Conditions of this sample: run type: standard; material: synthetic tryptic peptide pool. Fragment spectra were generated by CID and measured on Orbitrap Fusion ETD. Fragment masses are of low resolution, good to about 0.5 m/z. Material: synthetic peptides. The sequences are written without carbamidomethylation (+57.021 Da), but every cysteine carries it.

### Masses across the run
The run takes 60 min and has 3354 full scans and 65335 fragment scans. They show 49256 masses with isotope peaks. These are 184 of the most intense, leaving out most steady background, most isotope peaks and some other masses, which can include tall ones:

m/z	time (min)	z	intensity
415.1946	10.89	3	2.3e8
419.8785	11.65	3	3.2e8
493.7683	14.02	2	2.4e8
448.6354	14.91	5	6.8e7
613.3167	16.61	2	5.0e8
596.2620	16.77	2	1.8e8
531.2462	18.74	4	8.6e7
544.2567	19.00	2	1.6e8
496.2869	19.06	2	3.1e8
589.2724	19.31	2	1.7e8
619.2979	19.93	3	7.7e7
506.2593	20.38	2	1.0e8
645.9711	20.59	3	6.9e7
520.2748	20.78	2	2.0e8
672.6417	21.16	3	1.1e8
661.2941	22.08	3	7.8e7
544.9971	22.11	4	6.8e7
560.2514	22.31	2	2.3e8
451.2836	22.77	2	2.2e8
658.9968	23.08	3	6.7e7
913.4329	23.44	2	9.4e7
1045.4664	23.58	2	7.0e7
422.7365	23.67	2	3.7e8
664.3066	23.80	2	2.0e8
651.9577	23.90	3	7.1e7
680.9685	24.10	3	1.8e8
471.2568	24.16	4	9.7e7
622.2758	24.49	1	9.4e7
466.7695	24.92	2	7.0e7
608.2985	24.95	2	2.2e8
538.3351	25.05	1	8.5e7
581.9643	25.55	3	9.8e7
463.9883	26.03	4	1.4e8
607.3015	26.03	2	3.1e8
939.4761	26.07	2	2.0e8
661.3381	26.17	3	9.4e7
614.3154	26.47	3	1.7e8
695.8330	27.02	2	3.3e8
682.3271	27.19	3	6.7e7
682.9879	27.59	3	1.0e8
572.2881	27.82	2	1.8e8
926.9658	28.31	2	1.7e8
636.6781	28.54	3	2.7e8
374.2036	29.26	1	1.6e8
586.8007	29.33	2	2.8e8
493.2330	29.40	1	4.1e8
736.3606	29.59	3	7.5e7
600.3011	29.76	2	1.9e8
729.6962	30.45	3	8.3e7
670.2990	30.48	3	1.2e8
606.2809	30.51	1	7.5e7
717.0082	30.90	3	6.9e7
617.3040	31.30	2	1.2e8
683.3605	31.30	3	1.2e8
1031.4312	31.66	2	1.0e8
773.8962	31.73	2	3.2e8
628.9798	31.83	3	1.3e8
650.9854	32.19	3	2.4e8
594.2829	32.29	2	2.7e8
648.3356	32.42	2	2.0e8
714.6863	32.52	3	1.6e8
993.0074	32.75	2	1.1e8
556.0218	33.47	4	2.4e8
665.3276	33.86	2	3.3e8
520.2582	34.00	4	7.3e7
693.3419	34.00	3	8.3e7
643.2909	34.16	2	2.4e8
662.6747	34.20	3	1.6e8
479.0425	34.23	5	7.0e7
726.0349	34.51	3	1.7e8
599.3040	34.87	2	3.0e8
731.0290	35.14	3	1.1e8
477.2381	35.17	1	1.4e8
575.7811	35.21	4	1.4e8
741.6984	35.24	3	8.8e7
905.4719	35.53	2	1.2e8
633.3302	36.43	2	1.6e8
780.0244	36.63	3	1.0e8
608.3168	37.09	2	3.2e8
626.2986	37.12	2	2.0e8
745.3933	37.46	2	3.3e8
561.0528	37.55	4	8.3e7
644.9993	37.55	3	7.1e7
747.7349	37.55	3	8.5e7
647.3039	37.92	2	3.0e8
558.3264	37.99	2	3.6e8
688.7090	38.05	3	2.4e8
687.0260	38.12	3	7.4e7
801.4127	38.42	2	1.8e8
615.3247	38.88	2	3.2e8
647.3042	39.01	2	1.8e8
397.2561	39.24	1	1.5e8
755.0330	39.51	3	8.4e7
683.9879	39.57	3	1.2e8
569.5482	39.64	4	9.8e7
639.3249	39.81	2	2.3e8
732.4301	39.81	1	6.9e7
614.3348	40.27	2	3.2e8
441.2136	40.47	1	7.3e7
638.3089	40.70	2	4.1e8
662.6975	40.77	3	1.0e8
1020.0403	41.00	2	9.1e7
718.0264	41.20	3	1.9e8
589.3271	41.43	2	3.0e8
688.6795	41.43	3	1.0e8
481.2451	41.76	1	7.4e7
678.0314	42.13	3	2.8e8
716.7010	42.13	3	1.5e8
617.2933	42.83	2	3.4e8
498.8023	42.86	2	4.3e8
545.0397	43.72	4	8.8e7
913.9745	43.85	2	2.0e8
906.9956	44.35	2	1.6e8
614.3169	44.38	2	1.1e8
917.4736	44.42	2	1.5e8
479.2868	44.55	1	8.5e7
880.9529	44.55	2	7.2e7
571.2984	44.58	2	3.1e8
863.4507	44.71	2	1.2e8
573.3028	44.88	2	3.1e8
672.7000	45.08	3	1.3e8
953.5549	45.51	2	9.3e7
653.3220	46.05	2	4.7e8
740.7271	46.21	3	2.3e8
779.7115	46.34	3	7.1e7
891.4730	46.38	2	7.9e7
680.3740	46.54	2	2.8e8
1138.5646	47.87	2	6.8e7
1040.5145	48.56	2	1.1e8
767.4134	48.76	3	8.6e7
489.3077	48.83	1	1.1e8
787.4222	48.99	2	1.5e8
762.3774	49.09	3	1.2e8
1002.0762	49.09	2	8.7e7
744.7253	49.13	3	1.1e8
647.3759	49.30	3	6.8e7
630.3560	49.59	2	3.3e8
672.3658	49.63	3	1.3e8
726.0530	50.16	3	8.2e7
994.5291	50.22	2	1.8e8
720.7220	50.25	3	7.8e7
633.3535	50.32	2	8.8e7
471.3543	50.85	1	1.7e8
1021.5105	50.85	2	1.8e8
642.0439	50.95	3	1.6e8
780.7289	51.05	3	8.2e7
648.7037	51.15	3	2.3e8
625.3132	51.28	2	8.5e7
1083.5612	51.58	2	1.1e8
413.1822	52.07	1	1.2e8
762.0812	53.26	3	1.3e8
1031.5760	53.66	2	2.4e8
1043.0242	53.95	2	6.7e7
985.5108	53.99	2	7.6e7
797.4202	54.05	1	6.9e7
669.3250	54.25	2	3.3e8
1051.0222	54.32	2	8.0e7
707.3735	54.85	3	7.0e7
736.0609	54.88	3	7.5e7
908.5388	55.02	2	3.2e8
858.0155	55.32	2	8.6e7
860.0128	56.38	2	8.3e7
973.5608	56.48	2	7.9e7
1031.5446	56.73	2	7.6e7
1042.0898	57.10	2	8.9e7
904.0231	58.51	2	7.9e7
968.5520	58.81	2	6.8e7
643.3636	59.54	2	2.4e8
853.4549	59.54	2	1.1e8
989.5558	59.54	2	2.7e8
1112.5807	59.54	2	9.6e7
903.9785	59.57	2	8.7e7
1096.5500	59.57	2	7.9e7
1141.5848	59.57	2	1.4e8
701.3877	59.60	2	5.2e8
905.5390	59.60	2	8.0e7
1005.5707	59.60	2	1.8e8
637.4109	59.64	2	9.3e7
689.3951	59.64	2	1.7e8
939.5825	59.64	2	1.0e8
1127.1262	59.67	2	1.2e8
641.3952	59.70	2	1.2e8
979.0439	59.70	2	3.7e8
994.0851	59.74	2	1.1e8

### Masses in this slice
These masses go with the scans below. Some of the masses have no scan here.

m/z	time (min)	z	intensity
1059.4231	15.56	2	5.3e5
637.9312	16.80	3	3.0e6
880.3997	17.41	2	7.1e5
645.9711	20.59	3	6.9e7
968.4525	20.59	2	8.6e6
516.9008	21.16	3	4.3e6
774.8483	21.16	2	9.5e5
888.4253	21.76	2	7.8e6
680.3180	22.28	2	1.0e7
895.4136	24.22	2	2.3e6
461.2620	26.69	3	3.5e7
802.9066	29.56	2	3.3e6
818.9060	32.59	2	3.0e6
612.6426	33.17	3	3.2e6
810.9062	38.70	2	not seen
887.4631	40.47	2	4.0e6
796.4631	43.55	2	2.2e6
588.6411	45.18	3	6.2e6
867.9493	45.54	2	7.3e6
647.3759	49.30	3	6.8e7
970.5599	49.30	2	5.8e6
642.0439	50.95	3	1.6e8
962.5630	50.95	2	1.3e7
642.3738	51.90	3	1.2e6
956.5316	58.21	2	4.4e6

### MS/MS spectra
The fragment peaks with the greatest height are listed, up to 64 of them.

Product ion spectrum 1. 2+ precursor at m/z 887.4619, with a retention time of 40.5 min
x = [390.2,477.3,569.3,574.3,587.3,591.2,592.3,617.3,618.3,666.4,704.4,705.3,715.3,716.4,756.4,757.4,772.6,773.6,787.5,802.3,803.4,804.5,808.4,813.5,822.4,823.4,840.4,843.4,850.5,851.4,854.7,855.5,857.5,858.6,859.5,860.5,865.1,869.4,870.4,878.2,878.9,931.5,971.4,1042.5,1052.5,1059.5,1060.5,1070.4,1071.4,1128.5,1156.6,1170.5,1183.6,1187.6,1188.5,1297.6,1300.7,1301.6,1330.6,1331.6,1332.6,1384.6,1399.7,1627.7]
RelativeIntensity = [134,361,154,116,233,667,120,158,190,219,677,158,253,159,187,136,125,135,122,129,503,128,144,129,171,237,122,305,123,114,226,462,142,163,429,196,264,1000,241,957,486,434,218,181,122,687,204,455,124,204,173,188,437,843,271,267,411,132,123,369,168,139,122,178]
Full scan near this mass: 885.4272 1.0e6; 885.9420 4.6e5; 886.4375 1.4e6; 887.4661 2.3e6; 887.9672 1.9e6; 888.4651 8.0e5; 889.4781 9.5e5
Fragment ions: 390.2 = y3+, 477.3 = y4+, 569.3 = b6-H2O+, 574.3 = y5-NH3+, 587.3 = b6+, 591.2 = y5+, 592.3 = y5+ isotope, 704.4 = y6+, 705.3 = y6+ isotope, 715.3 = b7+, 803.4 = y7+, 804.5 = y7+ isotope, 808.4 = y14++, 843.4 = b8+, 878.2 = parent-H2O++, 931.5 = y8+, 971.4 = b9+, 1042.5 = y9-NH3+ or a10+, 1052.5 = b10-H2O+, 1059.5 = y9+, 1060.5 = y9+ isotope, 1070.4 = b10+, 1071.4 = b10+ isotope, 1183.6 = b11+, 1187.6 = y10+, 1188.5 = y10+ isotope, 1297.6 = b12+, 1300.7 = y11+, 1301.6 = y11+ isotope, 1384.6 = b13+, 1627.7 = b15+
Proposed sequence: ASSDLLQQQVLNSGWK, probability 0.99

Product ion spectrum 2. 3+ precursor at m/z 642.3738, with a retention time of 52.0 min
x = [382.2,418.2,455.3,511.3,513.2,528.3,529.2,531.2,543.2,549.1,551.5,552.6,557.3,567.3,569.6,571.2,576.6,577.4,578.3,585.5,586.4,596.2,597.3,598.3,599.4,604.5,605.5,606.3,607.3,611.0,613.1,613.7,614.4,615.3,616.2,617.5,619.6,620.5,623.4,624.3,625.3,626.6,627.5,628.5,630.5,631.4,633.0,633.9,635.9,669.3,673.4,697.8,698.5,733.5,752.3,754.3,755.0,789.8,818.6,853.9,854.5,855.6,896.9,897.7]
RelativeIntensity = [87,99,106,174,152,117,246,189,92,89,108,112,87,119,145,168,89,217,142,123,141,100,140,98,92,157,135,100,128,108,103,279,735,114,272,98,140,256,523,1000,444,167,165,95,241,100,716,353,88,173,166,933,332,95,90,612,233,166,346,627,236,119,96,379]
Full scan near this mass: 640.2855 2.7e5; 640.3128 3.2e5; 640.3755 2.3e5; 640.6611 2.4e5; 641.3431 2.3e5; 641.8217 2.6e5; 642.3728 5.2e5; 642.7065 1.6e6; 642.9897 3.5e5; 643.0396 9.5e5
Fragment ions: 418.2 = b5+, 513.2 = y9++ or b6-H2O+, 531.2 = b6+, 577.4 = y10++, 697.8 = y13++, 754.3 = y14++, 818.6 = y16++, 853.9 = y17++, 897.7 = y18++
Proposed sequence: MSAGALGALQ(deam)LPGVLTRLR, probability 0.80

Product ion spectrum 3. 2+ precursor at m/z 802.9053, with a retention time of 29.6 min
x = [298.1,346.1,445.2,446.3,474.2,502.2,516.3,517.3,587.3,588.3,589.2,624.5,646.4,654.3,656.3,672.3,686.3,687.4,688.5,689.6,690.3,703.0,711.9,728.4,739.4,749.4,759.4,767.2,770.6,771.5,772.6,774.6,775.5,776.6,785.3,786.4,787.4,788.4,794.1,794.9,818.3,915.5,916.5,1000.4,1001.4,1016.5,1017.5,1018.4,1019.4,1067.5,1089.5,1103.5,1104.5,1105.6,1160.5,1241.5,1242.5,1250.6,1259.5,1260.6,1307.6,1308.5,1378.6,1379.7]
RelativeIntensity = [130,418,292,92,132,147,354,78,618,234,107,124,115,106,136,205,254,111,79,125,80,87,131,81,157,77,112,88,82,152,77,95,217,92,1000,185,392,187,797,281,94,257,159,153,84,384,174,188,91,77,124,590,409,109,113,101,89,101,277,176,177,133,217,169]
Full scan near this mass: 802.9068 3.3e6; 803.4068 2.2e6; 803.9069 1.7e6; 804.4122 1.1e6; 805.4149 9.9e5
Fragment ions: 298.1 = b3+, 346.1 = y3+, 445.2 = y4+, 446.3 = y4+ isotope, 474.2 = a5+, 502.2 = b5+, 516.3 = y5+, 517.3 = y5+ isotope, 587.3 = y6+, 588.3 = y6+ isotope, 589.2 = b6+, 654.3 = y13++, 672.3 = b7-H2O+, 686.3 = y7+, 687.4 = y7+ isotope, 690.3 = b7+, 787.4 = y8+, 788.4 = y8+ isotope, 794.1 = parent-H2O++, 818.3 = b8+, 915.5 = y9+, 916.5 = y9+ isotope, 1000.4 = b10-H2O+, 1016.5 = y10+, 1017.5 = y10+ isotope, 1018.4 = b10+, 1019.4 = b10+ isotope, 1089.5 = b11+, 1103.5 = y11+, 1104.5 = y11+ isotope, 1160.5 = b12+, 1241.5 = b13-H2O+, 1250.6 = y12+, 1259.5 = b13+, 1260.6 = b13+ isotope, 1307.6 = y13+, 1308.5 = y13+ isotope, 1378.6 = y14+, 1379.7 = y14+ isotope
Proposed sequence: PEAGFSTQTVAAVGNR, probability 0.99

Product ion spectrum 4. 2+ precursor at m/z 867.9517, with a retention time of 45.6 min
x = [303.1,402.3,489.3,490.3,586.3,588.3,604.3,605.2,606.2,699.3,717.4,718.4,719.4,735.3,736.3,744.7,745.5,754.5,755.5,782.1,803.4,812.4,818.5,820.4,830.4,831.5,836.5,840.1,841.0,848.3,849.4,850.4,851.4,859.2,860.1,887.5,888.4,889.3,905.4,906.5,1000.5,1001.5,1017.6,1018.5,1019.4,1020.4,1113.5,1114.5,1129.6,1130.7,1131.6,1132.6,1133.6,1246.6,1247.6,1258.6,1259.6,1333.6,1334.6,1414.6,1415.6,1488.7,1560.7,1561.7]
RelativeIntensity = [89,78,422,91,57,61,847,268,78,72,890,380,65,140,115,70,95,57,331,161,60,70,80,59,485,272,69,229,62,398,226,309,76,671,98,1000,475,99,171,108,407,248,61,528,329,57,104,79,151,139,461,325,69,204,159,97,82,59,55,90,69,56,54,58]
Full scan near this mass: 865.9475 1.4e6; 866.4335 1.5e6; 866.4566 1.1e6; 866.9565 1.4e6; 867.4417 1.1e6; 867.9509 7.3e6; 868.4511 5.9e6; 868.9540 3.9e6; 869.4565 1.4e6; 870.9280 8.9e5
Fragment ions: 303.1 = y2+, 402.3 = y3+, 489.3 = y4+, 490.3 = y4+ isotope, 586.3 = y5-H2O+, 588.3 = b5-H2O+, 604.3 = y5+, 605.2 = y5+ isotope, 606.2 = b5+, 699.3 = y6-H2O+, 717.4 = y6+, 718.4 = y6+ isotope, 735.3 = b6+, 812.4 = y7-H2O+, 818.5 = y14++, 820.4 = a7+, 830.4 = y7+, 831.5 = y7+ isotope, 848.3 = b7+, 849.4 = b7+ isotope, 859.2 = parent-H2O++, 887.5 = y8+, 888.4 = y8+ isotope, 905.4 = b8+, 906.5 = b8+ isotope, 1000.5 = y9+, 1001.5 = y9+ isotope, 1018.5 = b9+, 1019.4 = b9+ isotope, 1113.5 = b10-H2O+, 1114.5 = b10-H2O+ isotope, 1129.6 = y10+, 1131.6 = b10+, 1132.6 = b10+ isotope, 1246.6 = b11+, 1247.6 = b11+ isotope, 1258.6 = y11+, 1259.6 = y11+ isotope, 1333.6 = b12+, 1334.6 = b12+ isotope, 1414.6 = b13-H2O+, 1415.6 = b13-H2O+ isotope, 1488.7 = y13+, 1560.7 = b14+, 1561.7 = b14+ isotope
Proposed sequence: VFTEEELGLLDSVQR, probability 0.85; alternatively VFTEEELGLLDVSQR, probability 0.10

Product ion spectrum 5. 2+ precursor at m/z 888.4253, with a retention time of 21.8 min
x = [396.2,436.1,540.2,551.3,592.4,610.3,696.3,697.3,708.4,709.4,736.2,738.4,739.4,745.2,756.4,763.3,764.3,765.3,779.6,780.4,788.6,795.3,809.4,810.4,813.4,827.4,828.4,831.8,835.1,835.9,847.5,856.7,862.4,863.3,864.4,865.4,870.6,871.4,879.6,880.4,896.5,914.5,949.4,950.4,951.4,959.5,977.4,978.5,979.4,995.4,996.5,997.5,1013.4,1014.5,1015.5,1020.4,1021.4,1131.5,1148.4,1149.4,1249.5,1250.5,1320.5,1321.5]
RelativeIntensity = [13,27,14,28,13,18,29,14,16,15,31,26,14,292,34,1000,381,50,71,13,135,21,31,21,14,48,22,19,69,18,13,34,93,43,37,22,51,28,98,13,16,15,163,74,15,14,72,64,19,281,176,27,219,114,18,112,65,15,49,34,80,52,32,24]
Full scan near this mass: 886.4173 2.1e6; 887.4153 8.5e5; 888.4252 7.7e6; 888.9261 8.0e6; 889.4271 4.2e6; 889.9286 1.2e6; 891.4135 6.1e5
Fragment ions: 436.1 = y4+, 551.3 = y5+, 696.3 = y14++, 738.4 = b8-H2O+, 745.2 = y15++ or y7-H2O+, 756.4 = b8+, 763.3 = y7+, 764.3 = y7+ isotope, 788.6 = y16++, 809.4 = b9-H2O+, 827.4 = b9+, 828.4 = b9+ isotope, 862.4 = y8+, 863.3 = y8+ isotope, 879.6 = parent-H2O++, 949.4 = y9+, 950.4 = y9+ isotope, 995.4 = b11-H2O+, 1013.4 = b11+, 1014.5 = b11+ isotope, 1020.4 = y10+, 1021.4 = y10+ isotope, 1148.4 = y11+, 1149.4 = y11+ isotope, 1249.5 = y12+, 1250.5 = y12+ isotope, 1320.5 = y13+, 1321.5 = y13+ isotope
Proposed sequence: ISSPAATQASVPDDSSSR, probability 0.99

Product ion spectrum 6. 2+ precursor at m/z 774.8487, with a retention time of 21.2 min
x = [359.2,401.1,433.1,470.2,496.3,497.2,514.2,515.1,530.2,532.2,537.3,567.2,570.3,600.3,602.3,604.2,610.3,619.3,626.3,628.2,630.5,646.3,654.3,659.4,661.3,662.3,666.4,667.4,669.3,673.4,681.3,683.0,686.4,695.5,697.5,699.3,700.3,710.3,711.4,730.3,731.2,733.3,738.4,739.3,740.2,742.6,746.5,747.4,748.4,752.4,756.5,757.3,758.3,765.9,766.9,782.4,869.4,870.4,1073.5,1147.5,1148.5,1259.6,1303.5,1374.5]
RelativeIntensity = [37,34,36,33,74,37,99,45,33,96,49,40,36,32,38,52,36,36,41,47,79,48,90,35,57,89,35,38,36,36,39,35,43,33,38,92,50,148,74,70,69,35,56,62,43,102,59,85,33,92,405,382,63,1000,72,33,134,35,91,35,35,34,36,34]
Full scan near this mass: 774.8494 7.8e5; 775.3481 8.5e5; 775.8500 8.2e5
Fragment ions: 359.2 = y3+, 496.3 = y4+, 537.3 = y10++, 567.2 = y5+, 654.3 = y6+, 662.3 = b6-H2O+, 710.3 = y13++, 765.9 = parent-H2O++, 782.4 = y7+, 869.4 = y8+, 870.4 = y8+ isotope, 1073.5 = y10+, 1259.6 = y12+, 1303.5 = b12+, 1374.5 = b13+
Proposed sequence: ECGEGFSQSAHLAR, probability 0.99

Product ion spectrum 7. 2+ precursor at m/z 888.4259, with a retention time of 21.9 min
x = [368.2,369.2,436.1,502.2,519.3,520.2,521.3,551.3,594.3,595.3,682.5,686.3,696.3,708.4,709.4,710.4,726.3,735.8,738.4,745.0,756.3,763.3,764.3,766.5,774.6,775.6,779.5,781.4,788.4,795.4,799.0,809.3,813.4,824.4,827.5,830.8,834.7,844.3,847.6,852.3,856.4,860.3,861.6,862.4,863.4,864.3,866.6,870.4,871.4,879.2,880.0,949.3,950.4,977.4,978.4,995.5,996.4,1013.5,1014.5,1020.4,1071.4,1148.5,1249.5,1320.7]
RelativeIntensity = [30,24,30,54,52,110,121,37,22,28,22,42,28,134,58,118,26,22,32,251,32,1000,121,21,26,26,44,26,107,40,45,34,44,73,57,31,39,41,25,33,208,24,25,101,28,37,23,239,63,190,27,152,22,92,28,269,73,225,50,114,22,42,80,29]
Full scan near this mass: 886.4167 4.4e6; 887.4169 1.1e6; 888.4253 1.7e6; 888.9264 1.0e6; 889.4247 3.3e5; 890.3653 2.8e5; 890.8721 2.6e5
The same precursor as scan 5 and at about the same time. Recurring here: that scan's y8+, y9+, y10+, y11+, y12+, y13+, y14++ and y16++.
Fragment ions: 436.1 = y4+, 551.3 = y5+, 696.3 = y14++, 738.4 = b8-H2O+, 745.0 = y15++, 756.3 = b8+, 763.3 = y7+, 764.3 = y7+ isotope, 788.4 = y16++, 809.3 = b9-H2O+, 827.5 = b9+, 844.3 = y8-H2O+, 862.4 = y8+, 863.4 = y8+ isotope, 879.2 = parent-H2O++, 949.3 = y9+, 950.4 = y9+ isotope, 995.5 = b11-H2O+, 1013.5 = b11+, 1014.5 = b11+ isotope, 1020.4 = y10+, 1148.5 = y11+, 1249.5 = y12+, 1320.7 = y13+
Proposed sequence: ISSPAATQASVPDDSSSR, probability 0.99

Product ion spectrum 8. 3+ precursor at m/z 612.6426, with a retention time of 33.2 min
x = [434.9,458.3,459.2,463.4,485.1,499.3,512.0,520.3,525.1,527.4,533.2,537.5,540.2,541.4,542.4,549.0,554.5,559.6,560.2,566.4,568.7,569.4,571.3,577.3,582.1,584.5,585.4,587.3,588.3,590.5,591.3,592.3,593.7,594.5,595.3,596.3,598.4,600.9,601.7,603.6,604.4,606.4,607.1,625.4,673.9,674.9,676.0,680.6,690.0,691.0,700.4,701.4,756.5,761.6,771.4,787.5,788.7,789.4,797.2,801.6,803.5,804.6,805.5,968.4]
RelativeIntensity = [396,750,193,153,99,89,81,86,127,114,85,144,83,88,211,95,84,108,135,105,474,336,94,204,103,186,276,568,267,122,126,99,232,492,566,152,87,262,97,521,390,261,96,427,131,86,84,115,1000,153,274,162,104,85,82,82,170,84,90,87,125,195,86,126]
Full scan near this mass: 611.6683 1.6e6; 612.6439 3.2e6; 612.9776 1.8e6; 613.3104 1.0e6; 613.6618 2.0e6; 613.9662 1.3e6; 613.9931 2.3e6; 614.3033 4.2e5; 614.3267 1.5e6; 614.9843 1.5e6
Fragment ions: 568.7 = b12++, 569.4 = y13++, 585.4 = y7+ or b6+, 700.4 = y8+, 701.4 = y8+ isotope, 804.6 = y18++
Proposed sequence: RAQGGDLGGEPPDPLGGGKG isolated at M+1, probability 0.45

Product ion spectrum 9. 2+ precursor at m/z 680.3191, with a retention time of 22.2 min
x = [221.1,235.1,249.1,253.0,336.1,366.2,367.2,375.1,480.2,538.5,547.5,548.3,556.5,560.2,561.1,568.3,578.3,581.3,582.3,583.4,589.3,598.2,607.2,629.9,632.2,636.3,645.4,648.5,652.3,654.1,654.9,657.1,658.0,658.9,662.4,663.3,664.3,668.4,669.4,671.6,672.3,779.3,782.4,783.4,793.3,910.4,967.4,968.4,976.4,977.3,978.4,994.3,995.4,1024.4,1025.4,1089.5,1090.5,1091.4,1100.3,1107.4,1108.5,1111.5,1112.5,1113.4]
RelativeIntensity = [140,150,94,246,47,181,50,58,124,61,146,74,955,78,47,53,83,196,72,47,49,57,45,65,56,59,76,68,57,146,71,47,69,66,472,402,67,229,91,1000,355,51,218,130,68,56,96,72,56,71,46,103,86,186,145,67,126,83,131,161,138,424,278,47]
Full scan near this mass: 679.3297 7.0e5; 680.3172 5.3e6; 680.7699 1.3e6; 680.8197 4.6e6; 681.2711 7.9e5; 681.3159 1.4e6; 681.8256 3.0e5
Fragment ions: 221.1 = a2+, 235.1 = y2-H2O+, 249.1 = b2+, 253.0 = y2+, 336.1 = b3+, 366.2 = y3+, 367.2 = y3+ isotope, 375.1 = b4-H2O+, 480.2 = y4+, 556.5 = y11++, 560.2 = b6-H2O+, 578.3 = b6+, 581.3 = y5+, 582.3 = y5+ isotope, 668.4 = y6+, 669.4 = y6+ isotope, 671.6 = parent-H2O++, 779.3 = b8+, 782.4 = y7+, 783.4 = y7+ isotope, 910.4 = y8+, 967.4 = y9+, 968.4 = y9+ isotope, 976.4 = b10-H2O+, 977.3 = b10-NH3+, 978.4 = b10-NH3+ isotope, 994.3 = b10+, 1024.4 = y10+, 1025.4 = y10+ isotope, 1089.5 = b11-H2O+, 1090.5 = b11-NH3+, 1091.4 = b11-NH3+ isotope, 1107.4 = b11+, 1108.5 = b11+ isotope, 1111.5 = y11+, 1112.5 = y11+ isotope
Proposed sequence: TFSGGQNSTNLPH, probability 0.99

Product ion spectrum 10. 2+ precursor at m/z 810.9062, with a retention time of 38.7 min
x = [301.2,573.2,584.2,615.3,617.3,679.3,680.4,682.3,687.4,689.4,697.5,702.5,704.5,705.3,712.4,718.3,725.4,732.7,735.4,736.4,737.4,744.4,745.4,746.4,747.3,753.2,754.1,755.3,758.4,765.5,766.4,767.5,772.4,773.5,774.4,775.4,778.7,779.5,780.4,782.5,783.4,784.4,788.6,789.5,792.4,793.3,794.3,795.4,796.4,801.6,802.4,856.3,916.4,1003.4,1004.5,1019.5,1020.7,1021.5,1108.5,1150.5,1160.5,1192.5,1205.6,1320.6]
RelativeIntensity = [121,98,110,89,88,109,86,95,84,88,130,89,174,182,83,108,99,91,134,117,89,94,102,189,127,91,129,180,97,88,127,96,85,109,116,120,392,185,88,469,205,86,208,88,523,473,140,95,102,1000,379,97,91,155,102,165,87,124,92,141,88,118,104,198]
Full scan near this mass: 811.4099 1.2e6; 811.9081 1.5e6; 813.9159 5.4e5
Fragment ions: 301.2 = y3+, 584.2 = b6-H2O+, 687.4 = y6-H2O+, 704.5 = y13++, 705.3 = y6+, 754.1 = y14++, 801.6 = parent-H2O++, 916.4 = b9+, 1019.5 = y9+, 1020.7 = y9+ isotope, 1192.5 = b11+, 1205.6 = y11+, 1320.6 = b12+
Proposed sequence: NVMASVNTVFEQPGK, probability 0.99

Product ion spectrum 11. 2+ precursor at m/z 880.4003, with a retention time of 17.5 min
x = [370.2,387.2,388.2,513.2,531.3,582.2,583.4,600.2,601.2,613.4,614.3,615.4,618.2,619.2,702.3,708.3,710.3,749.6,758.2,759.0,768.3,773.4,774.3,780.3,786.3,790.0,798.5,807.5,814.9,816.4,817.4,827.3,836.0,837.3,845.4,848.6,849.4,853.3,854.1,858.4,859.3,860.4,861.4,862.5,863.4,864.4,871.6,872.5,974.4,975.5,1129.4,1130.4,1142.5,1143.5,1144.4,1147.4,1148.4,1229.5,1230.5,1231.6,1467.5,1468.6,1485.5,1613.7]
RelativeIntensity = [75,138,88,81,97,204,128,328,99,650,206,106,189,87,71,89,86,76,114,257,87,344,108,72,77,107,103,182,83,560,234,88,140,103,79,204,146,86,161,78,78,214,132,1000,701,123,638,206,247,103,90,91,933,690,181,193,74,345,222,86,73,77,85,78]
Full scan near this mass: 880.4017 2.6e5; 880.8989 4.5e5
Fragment ions: 370.2 = y3-H2O+, 388.2 = y3+, 513.2 = b5-H2O+, 531.3 = b5+, 600.2 = b6-H2O+, 613.4 = y5+, 614.3 = y5+ isotope, 618.2 = b6+, 619.2 = b6+ isotope, 708.3 = y13++, 758.2 = y14++ or a8+, 768.3 = b8-H2O+, 773.4 = y6+, 774.3 = y6+ isotope, 786.3 = b8+, 860.4 = y7+, 861.4 = y7+ isotope, 871.6 = parent-H2O++, 974.4 = y8+, 975.5 = y8+ isotope, 1129.4 = b11-H2O+, 1130.4 = b11-NH3+, 1142.5 = y10+, 1143.5 = y10+ isotope, 1147.4 = b11+, 1148.4 = b11+ isotope, 1229.5 = y11+, 1230.5 = y11+ isotope, 1467.5 = b14-H2O+, 1468.6 = b14-NH3+, 1485.5 = b14+
Proposed sequence: EDTGQSPANSCPQIQK, probability 0.99

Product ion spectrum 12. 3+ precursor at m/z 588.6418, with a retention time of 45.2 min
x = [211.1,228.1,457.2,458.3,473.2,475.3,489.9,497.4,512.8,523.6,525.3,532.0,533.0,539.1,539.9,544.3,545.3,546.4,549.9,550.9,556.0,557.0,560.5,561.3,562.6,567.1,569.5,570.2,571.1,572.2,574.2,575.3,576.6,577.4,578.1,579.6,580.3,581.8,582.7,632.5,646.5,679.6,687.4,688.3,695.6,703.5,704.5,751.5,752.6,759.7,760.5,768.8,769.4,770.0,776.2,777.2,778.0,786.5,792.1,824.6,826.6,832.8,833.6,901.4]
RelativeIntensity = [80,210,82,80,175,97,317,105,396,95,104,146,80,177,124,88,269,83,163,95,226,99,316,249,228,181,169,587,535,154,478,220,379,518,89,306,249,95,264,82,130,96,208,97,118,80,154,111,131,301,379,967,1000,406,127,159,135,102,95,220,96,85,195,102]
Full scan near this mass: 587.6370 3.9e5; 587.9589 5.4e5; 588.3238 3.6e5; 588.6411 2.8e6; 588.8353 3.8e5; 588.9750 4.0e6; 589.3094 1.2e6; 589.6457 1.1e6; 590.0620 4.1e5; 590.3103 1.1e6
Fragment ions: 211.1 = b2-NH3+, 228.1 = b2+, 473.2 = y4+, 489.9 = b8++, 574.2 = y5+, 575.3 = y5+ isotope, 576.6 = y10++, 582.7 = parent-H2O+++, 646.5 = b11++, 687.4 = y6+, 688.3 = y6+ isotope, 704.5 = y12++, 769.4 = y13++, 786.5 = y7+, 901.4 = y8+
Proposed sequence: VQEQQHLDVLTGFHL, probability 0.99

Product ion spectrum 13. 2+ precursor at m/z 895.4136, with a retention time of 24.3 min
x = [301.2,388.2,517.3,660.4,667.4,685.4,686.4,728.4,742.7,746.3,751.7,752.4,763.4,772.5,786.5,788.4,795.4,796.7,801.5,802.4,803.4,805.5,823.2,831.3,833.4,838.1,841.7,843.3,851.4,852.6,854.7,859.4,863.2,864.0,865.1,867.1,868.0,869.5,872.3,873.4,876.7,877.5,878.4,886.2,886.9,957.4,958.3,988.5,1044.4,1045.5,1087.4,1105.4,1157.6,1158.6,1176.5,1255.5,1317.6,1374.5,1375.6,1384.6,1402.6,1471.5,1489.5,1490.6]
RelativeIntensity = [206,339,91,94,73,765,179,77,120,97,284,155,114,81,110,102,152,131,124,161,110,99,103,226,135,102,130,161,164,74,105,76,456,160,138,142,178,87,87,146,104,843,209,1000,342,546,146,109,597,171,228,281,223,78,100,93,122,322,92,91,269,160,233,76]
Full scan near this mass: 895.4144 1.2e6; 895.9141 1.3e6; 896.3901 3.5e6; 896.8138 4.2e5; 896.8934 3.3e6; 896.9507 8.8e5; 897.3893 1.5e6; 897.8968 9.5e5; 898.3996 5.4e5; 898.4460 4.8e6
Fragment ions: 301.2 = y3+, 388.2 = y4+ or a3+, 517.3 = y5+, 667.4 = y7-H2O+, 685.4 = y7+, 686.4 = y7+ isotope, 728.4 = b6-H2O+, 746.3 = b6+, 751.7 = y16++, 802.4 = y17++, 833.4 = b7+, 843.3 = y9+, 872.3 = b8-H2O+, 873.4 = b8-NH3+, 886.2 = parent-H2O++, 957.4 = y11+, 958.3 = y11+ isotope, 1044.4 = y12+, 1045.5 = y12+ isotope, 1087.4 = b11-H2O+, 1105.4 = b11+, 1157.6 = y13+, 1158.6 = y13+ isotope, 1255.5 = b13-H2O+, 1317.6 = y14+, 1374.5 = y15+, 1375.6 = y15+ isotope, 1384.6 = b14-H2O+, 1402.6 = b14+, 1471.5 = b15-H2O+, 1489.5 = b15+, 1490.6 = b15+ isotope
Proposed sequence: WTQGCLSGGGTPAESPGK, probability 0.99

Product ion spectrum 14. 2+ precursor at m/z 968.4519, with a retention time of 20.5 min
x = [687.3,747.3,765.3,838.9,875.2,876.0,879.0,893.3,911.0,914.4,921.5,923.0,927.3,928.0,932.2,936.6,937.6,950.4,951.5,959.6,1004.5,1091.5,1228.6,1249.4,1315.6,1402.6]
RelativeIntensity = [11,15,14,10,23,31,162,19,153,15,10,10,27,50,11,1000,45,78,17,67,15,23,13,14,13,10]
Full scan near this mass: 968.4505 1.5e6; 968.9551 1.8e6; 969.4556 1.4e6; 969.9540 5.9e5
Fragment ions: 687.3 = y6+, 876.0 = y17++, 911.0 = y18++, 959.6 = parent-H2O++, 1091.5 = y10+
Proposed sequence: NASSSSSSHSSTEGLQELK, probability 0.99

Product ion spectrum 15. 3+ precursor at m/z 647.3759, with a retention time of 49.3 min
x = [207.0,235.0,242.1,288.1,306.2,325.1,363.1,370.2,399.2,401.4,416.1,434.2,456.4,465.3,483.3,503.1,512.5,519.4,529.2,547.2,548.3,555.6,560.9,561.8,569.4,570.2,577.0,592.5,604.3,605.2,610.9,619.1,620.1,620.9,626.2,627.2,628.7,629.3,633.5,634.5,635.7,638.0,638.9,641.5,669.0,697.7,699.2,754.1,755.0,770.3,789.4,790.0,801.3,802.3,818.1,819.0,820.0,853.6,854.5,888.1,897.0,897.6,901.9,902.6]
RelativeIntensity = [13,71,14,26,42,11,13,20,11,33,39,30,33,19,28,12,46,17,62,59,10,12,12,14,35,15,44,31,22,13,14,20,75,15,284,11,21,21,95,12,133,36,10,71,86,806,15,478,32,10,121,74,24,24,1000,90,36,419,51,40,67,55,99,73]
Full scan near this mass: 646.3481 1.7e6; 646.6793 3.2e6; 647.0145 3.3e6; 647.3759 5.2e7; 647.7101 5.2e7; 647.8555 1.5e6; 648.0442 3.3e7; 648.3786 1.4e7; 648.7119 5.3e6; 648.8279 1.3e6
Fragment ions: 235.0 = b2+, 306.2 = b3+, 416.1 = b5-H2O+, 434.2 = b5+, 529.2 = b6-H2O+, 547.2 = b6+, 548.3 = b6+ isotope, 577.0 = y10++, 604.3 = b7+, 633.5 = y11++, 669.0 = y12++, 697.7 = y13++, 754.1 = y14++, 789.4 = y15++, 818.1 = y16++, 853.6 = y17++, 897.0 = y18++
Proposed sequence: M(ox)SAGALGALQLPGVLTRLR, probability 0.99

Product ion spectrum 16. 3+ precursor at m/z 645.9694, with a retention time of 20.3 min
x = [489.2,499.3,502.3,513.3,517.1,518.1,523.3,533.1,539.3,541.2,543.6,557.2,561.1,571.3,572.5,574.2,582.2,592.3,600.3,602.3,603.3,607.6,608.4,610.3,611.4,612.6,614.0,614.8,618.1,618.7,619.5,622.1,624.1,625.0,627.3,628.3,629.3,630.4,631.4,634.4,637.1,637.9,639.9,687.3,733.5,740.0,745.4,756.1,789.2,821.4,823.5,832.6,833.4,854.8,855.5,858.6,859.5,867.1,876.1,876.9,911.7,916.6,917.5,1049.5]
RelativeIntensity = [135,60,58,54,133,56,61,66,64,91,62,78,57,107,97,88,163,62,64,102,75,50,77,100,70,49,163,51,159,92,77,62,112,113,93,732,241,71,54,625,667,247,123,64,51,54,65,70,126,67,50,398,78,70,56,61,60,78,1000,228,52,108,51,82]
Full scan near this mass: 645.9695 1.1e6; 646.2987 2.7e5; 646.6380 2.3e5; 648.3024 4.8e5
Fragment ions: 499.3 = y4-H2O+, 517.1 = y4+ or b6-NH3+, 614.8 = y11++, 687.3 = y6+, 745.4 = y14++, 789.2 = y15++, 832.6 = y16++, 876.1 = y17++
Proposed sequence: NASSSSSSHSSTEGLQELK, probability 0.99

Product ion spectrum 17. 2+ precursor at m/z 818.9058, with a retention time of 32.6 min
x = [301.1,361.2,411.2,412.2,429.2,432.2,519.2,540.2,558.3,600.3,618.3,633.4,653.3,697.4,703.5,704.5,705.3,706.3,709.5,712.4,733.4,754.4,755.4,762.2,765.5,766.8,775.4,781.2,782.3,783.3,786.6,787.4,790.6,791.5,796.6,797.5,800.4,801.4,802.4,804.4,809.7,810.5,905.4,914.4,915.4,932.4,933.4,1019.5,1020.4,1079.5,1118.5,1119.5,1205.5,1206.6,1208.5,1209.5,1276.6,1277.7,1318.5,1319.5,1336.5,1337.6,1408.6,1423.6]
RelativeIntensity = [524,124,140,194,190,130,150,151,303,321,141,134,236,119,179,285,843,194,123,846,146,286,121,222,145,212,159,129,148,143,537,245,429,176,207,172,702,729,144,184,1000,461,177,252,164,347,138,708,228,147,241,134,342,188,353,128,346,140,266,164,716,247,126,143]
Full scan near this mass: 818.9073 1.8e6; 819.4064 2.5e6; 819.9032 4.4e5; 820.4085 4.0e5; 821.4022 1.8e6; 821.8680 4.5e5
Relative to scan 10, the neutral mass is about 16.00 Da heavier. The peaks in common include that scan's y3+, y6+, y9+ and y11+. Moved by the same mass, divided by the ion's charge: scan 10's b9+ to 932.4, b11+ to 1208.5, b12+ to 1336.5, y13++ to 712.4.
Fragment ions: 301.1 = y3+, 361.2 = b3+, 411.2 = y4-H2O+, 412.2 = y4-NH3+, 429.2 = y4+, 432.2 = b4+, 519.2 = b5+, 540.2 = y5-H2O+, 558.3 = y5+, 600.3 = b6-H2O+, 618.3 = b6+, 705.3 = y6+, 706.3 = y6+ isotope, 712.4 = y13++, 804.4 = y7+, 809.7 = parent-H2O++, 905.4 = y8+, 914.4 = b9-H2O+, 932.4 = b9+, 933.4 = b9+ isotope, 1019.5 = y9+, 1020.4 = y9+ isotope, 1079.5 = b10+, 1118.5 = y10+, 1119.5 = y10+ isotope, 1205.5 = y11+, 1206.6 = y11+ isotope, 1208.5 = b11+, 1209.5 = b11+ isotope, 1276.6 = y12+, 1277.7 = y12+ isotope, 1318.5 = b12-H2O+, 1336.5 = b12+, 1337.6 = b12+ isotope, 1423.6 = y13+
Proposed sequence: NVM(ox)ASVNTVFEQPGK, probability 0.99

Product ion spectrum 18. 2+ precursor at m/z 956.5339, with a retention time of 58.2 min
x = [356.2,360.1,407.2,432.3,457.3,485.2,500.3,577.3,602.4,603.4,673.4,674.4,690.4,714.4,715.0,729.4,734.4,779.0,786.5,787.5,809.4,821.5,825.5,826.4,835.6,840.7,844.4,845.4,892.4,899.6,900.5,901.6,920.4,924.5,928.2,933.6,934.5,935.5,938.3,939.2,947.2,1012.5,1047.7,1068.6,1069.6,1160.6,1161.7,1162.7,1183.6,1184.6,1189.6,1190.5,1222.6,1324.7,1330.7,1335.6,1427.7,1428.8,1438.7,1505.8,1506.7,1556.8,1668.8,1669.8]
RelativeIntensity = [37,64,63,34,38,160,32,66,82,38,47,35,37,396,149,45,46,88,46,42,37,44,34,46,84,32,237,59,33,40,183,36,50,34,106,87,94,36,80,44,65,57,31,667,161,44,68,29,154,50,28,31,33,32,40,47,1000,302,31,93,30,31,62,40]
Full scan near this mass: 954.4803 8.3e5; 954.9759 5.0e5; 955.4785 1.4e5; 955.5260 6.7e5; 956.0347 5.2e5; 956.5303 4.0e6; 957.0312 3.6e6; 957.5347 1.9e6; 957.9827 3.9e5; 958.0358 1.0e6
Fragment ions: no ion series assigned
Proposed sequence: no confident match

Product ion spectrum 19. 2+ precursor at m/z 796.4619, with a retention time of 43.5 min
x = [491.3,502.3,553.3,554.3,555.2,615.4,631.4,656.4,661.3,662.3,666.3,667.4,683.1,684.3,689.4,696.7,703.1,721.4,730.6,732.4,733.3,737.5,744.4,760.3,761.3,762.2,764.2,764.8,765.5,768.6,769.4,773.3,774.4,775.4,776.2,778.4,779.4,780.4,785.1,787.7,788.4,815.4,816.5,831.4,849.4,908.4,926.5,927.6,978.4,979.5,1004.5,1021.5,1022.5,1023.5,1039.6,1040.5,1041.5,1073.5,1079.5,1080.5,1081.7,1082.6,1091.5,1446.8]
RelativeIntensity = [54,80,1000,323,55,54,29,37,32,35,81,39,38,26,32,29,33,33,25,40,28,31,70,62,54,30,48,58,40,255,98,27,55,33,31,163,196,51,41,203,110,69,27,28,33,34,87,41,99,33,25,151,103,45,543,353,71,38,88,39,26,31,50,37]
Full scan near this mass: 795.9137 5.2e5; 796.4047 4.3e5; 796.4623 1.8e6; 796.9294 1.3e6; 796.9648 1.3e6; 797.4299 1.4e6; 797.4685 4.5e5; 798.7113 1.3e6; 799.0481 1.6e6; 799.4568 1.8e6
Fragment ions: 553.3 = y5+, 554.3 = y5+ isotope, 656.4 = b7+, 666.3 = y6+, 667.4 = y6+ isotope, 737.5 = y7+, 787.7 = parent-H2O++, 908.4 = b10-H2O+, 926.5 = b10+, 927.6 = b10+ isotope, 1021.5 = b11-H2O+, 1039.6 = b11+, 1040.5 = b11+ isotope
Proposed sequence: LAALSSLQAALPPSPR, probability 0.55

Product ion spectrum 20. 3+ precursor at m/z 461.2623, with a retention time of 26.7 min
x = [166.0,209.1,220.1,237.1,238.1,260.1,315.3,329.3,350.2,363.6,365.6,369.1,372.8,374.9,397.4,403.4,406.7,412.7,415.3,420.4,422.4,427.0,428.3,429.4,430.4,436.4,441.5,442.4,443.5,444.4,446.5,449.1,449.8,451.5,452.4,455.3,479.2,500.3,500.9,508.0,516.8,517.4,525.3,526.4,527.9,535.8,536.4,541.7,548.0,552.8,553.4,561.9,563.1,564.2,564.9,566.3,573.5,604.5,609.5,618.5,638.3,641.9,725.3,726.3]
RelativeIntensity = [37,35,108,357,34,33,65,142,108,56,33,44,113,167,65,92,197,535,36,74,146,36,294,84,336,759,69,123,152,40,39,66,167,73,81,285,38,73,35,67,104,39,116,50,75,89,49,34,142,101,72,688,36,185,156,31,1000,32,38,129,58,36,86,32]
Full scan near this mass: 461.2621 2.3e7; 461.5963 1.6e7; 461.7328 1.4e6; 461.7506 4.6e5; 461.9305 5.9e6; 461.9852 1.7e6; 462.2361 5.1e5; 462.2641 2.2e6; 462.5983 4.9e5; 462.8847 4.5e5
Fragment ions: 209.1 = a2+, 237.1 = b2+, 260.1 = y3+, 329.3 = b6++ or b10+++, 350.2 = b3+, 372.8 = b7++, 412.7 = b12+++, 436.4 = b13+++, 455.3 = parent-H2O+++, 516.8 = y11++, 525.3 = y6+, 526.4 = y6+ isotope, 552.8 = b11-H2O++, 561.9 = b11++, 573.5 = y12++, 618.5 = b12++, 638.3 = y7+, 641.9 = y13++, 725.3 = y8+, 726.3 = y8+ isotope
Proposed sequence: VHLIGHSLGAHLAG, probability 0.99

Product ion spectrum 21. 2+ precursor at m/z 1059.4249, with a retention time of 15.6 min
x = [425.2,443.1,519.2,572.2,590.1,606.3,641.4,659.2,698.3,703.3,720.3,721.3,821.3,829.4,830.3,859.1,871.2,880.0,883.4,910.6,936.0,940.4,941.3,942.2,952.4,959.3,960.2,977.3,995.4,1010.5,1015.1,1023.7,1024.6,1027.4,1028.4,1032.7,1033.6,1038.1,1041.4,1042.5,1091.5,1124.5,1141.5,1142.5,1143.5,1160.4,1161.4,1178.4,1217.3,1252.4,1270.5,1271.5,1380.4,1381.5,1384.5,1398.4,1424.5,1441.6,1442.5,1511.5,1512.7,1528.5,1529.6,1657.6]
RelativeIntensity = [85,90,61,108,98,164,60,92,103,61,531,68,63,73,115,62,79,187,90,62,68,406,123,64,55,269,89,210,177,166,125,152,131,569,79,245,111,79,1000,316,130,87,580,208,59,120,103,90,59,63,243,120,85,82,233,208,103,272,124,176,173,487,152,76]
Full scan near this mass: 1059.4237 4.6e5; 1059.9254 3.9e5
Fragment ions: 443.1 = b4-H2O+, 519.2 = y4+, 572.2 = b5-H2O+, 590.1 = b5+, 606.3 = y5+, 659.2 = b6-H2O+, 703.3 = y6-NH3+, 720.3 = y6+, 829.4 = y15++, 830.3 = b8-H2O+, 880.0 = y16++, 883.4 = y7+, 940.4 = y8+, 941.3 = y8+ isotope, 977.3 = b9+, 1010.5 = y9-NH3+, 1027.4 = y9+, 1028.4 = y9+ isotope, 1091.5 = b10+, 1124.5 = y10-NH3+, 1141.5 = y10+, 1142.5 = y10+ isotope, 1160.4 = b11-H2O+, 1161.4 = b11-H2O+ isotope, 1178.4 = b11+, 1217.3 = b12-H2O+, 1270.5 = y11+, 1271.5 = y11+ isotope, 1384.5 = y12+, 1398.4 = b13+, 1424.5 = y13-NH3+, 1441.6 = y13+, 1442.5 = y13+ isotope, 1528.5 = y14+, 1529.6 = y14+ isotope, 1657.6 = y15+
Proposed sequence: ETETESGNENSGYNSDEQK, probability 0.99

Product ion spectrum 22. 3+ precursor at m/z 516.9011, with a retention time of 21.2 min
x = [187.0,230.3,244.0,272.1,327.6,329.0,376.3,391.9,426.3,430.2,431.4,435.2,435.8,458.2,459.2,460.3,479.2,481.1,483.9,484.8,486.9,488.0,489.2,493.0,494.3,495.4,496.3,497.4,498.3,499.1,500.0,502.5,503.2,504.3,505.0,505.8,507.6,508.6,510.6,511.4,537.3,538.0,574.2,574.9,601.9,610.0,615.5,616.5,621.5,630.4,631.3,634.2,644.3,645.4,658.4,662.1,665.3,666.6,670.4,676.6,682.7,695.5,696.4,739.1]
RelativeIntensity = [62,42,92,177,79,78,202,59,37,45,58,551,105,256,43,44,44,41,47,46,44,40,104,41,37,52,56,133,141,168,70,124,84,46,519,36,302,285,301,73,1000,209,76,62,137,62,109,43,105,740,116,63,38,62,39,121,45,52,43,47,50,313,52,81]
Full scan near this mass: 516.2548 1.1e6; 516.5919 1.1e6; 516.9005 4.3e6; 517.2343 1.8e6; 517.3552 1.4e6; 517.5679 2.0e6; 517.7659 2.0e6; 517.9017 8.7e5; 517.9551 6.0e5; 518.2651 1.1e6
Fragment ions: 272.1 = b2-H2O+, 391.9 = y7++, 435.2 = y8++, 458.2 = b4-H2O+, 459.2 = b4-H2O+ isotope, 496.3 = y4+, 537.3 = y10++, 601.9 = y11++, 621.5 = y12-H2O++, 630.4 = y12++, 662.1 = b6-H2O+
Proposed sequence: ECGEGFSQSAHLAR, probability 0.99

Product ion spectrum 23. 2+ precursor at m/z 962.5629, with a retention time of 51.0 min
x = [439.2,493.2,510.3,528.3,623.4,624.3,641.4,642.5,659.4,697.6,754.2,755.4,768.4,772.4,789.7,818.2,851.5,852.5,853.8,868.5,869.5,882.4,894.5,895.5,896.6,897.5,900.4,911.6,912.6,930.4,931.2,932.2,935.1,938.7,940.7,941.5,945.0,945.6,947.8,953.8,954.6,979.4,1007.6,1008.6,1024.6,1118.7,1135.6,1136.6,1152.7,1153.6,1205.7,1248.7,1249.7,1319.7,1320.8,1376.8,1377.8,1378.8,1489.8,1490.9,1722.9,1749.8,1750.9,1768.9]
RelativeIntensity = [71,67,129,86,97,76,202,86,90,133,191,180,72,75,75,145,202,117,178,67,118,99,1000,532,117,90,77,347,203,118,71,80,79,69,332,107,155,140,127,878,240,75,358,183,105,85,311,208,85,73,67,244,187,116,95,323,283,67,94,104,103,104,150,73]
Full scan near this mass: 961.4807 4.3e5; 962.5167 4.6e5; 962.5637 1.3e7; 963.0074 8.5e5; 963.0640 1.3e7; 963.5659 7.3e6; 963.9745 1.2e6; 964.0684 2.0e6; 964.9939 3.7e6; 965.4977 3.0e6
Relative to scan 15, the neutral mass is about 15.99 Da lighter. Shared peaks include that scan's y13++, y15++, y16++ and y17++.
Fragment ions: 528.3 = y4-NH3+, 641.4 = b8-H2O+, 642.5 = b8-H2O+ isotope, 659.4 = b8+, 697.6 = y13++, 754.2 = y14++ or b9-H2O+, 772.4 = b9+, 789.7 = y15++, 818.2 = y16++, 853.8 = y17++, 882.4 = b10-H2O+, 894.5 = y8-NH3+, 895.5 = y8-NH3+ isotope, 900.4 = b10+, 911.6 = y8+, 912.6 = y8+ isotope, 953.8 = parent-H2O++, 1007.6 = y9-NH3+, 1008.6 = y9-NH3+ isotope, 1024.6 = y9+, 1135.6 = y10-NH3+, 1136.6 = y10-NH3+ isotope, 1152.7 = y10+, 1153.6 = y10+ isotope, 1248.7 = b14-H2O+ or y11-NH3+, 1319.7 = y12-NH3+, 1320.8 = y12-NH3+ isotope, 1376.8 = y13-NH3+, 1377.8 = y13-NH3+ isotope, 1749.8 = b18+
Proposed sequence: MSAGALGALQLPGVLTRLR, probability 0.99

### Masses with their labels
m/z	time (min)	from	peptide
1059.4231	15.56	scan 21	ETETESGNENSGYNSDEQK
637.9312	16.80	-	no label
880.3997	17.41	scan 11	EDTGQSPANSCPQIQK
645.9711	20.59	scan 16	NASSSSSSHSSTEGLQELK
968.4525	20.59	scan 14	NASSSSSSHSSTEGLQELK
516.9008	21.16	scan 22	ECGEGFSQSAHLAR
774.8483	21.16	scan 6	ECGEGFSQSAHLAR
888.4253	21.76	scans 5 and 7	ISSPAATQASVPDDSSSR
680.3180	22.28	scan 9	TFSGGQNSTNLPH
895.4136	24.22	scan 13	WTQGCLSGGGTPAESPGK
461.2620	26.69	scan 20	VHLIGHSLGAHLAG
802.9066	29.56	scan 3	PEAGFSTQTVAAVGNR
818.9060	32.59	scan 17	NVM(ox)ASVNTVFEQPGK
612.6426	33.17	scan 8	RAQGGDLGGEPPDPLGGGKG isolated at M+1 (only a guess)
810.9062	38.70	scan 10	NVMASVNTVFEQPGK
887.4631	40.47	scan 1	ASSDLLQQQVLNSGWK
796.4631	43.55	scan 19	LAALSSLQAALPPSPR (uncertain)
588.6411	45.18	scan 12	VQEQQHLDVLTGFHL
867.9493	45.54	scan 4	VFTEEELGLLDSVQR
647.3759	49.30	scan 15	M(ox)SAGALGALQLPGVLTRLR
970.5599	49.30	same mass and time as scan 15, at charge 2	M(ox)SAGALGALQLPGVLTRLR
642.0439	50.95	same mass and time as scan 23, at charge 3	MSAGALGALQLPGVLTRLR
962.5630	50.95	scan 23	MSAGALGALQLPGVLTRLR
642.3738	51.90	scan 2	MSAGALGALQ(deam)LPGVLTRLR (uncertain)
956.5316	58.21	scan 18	no label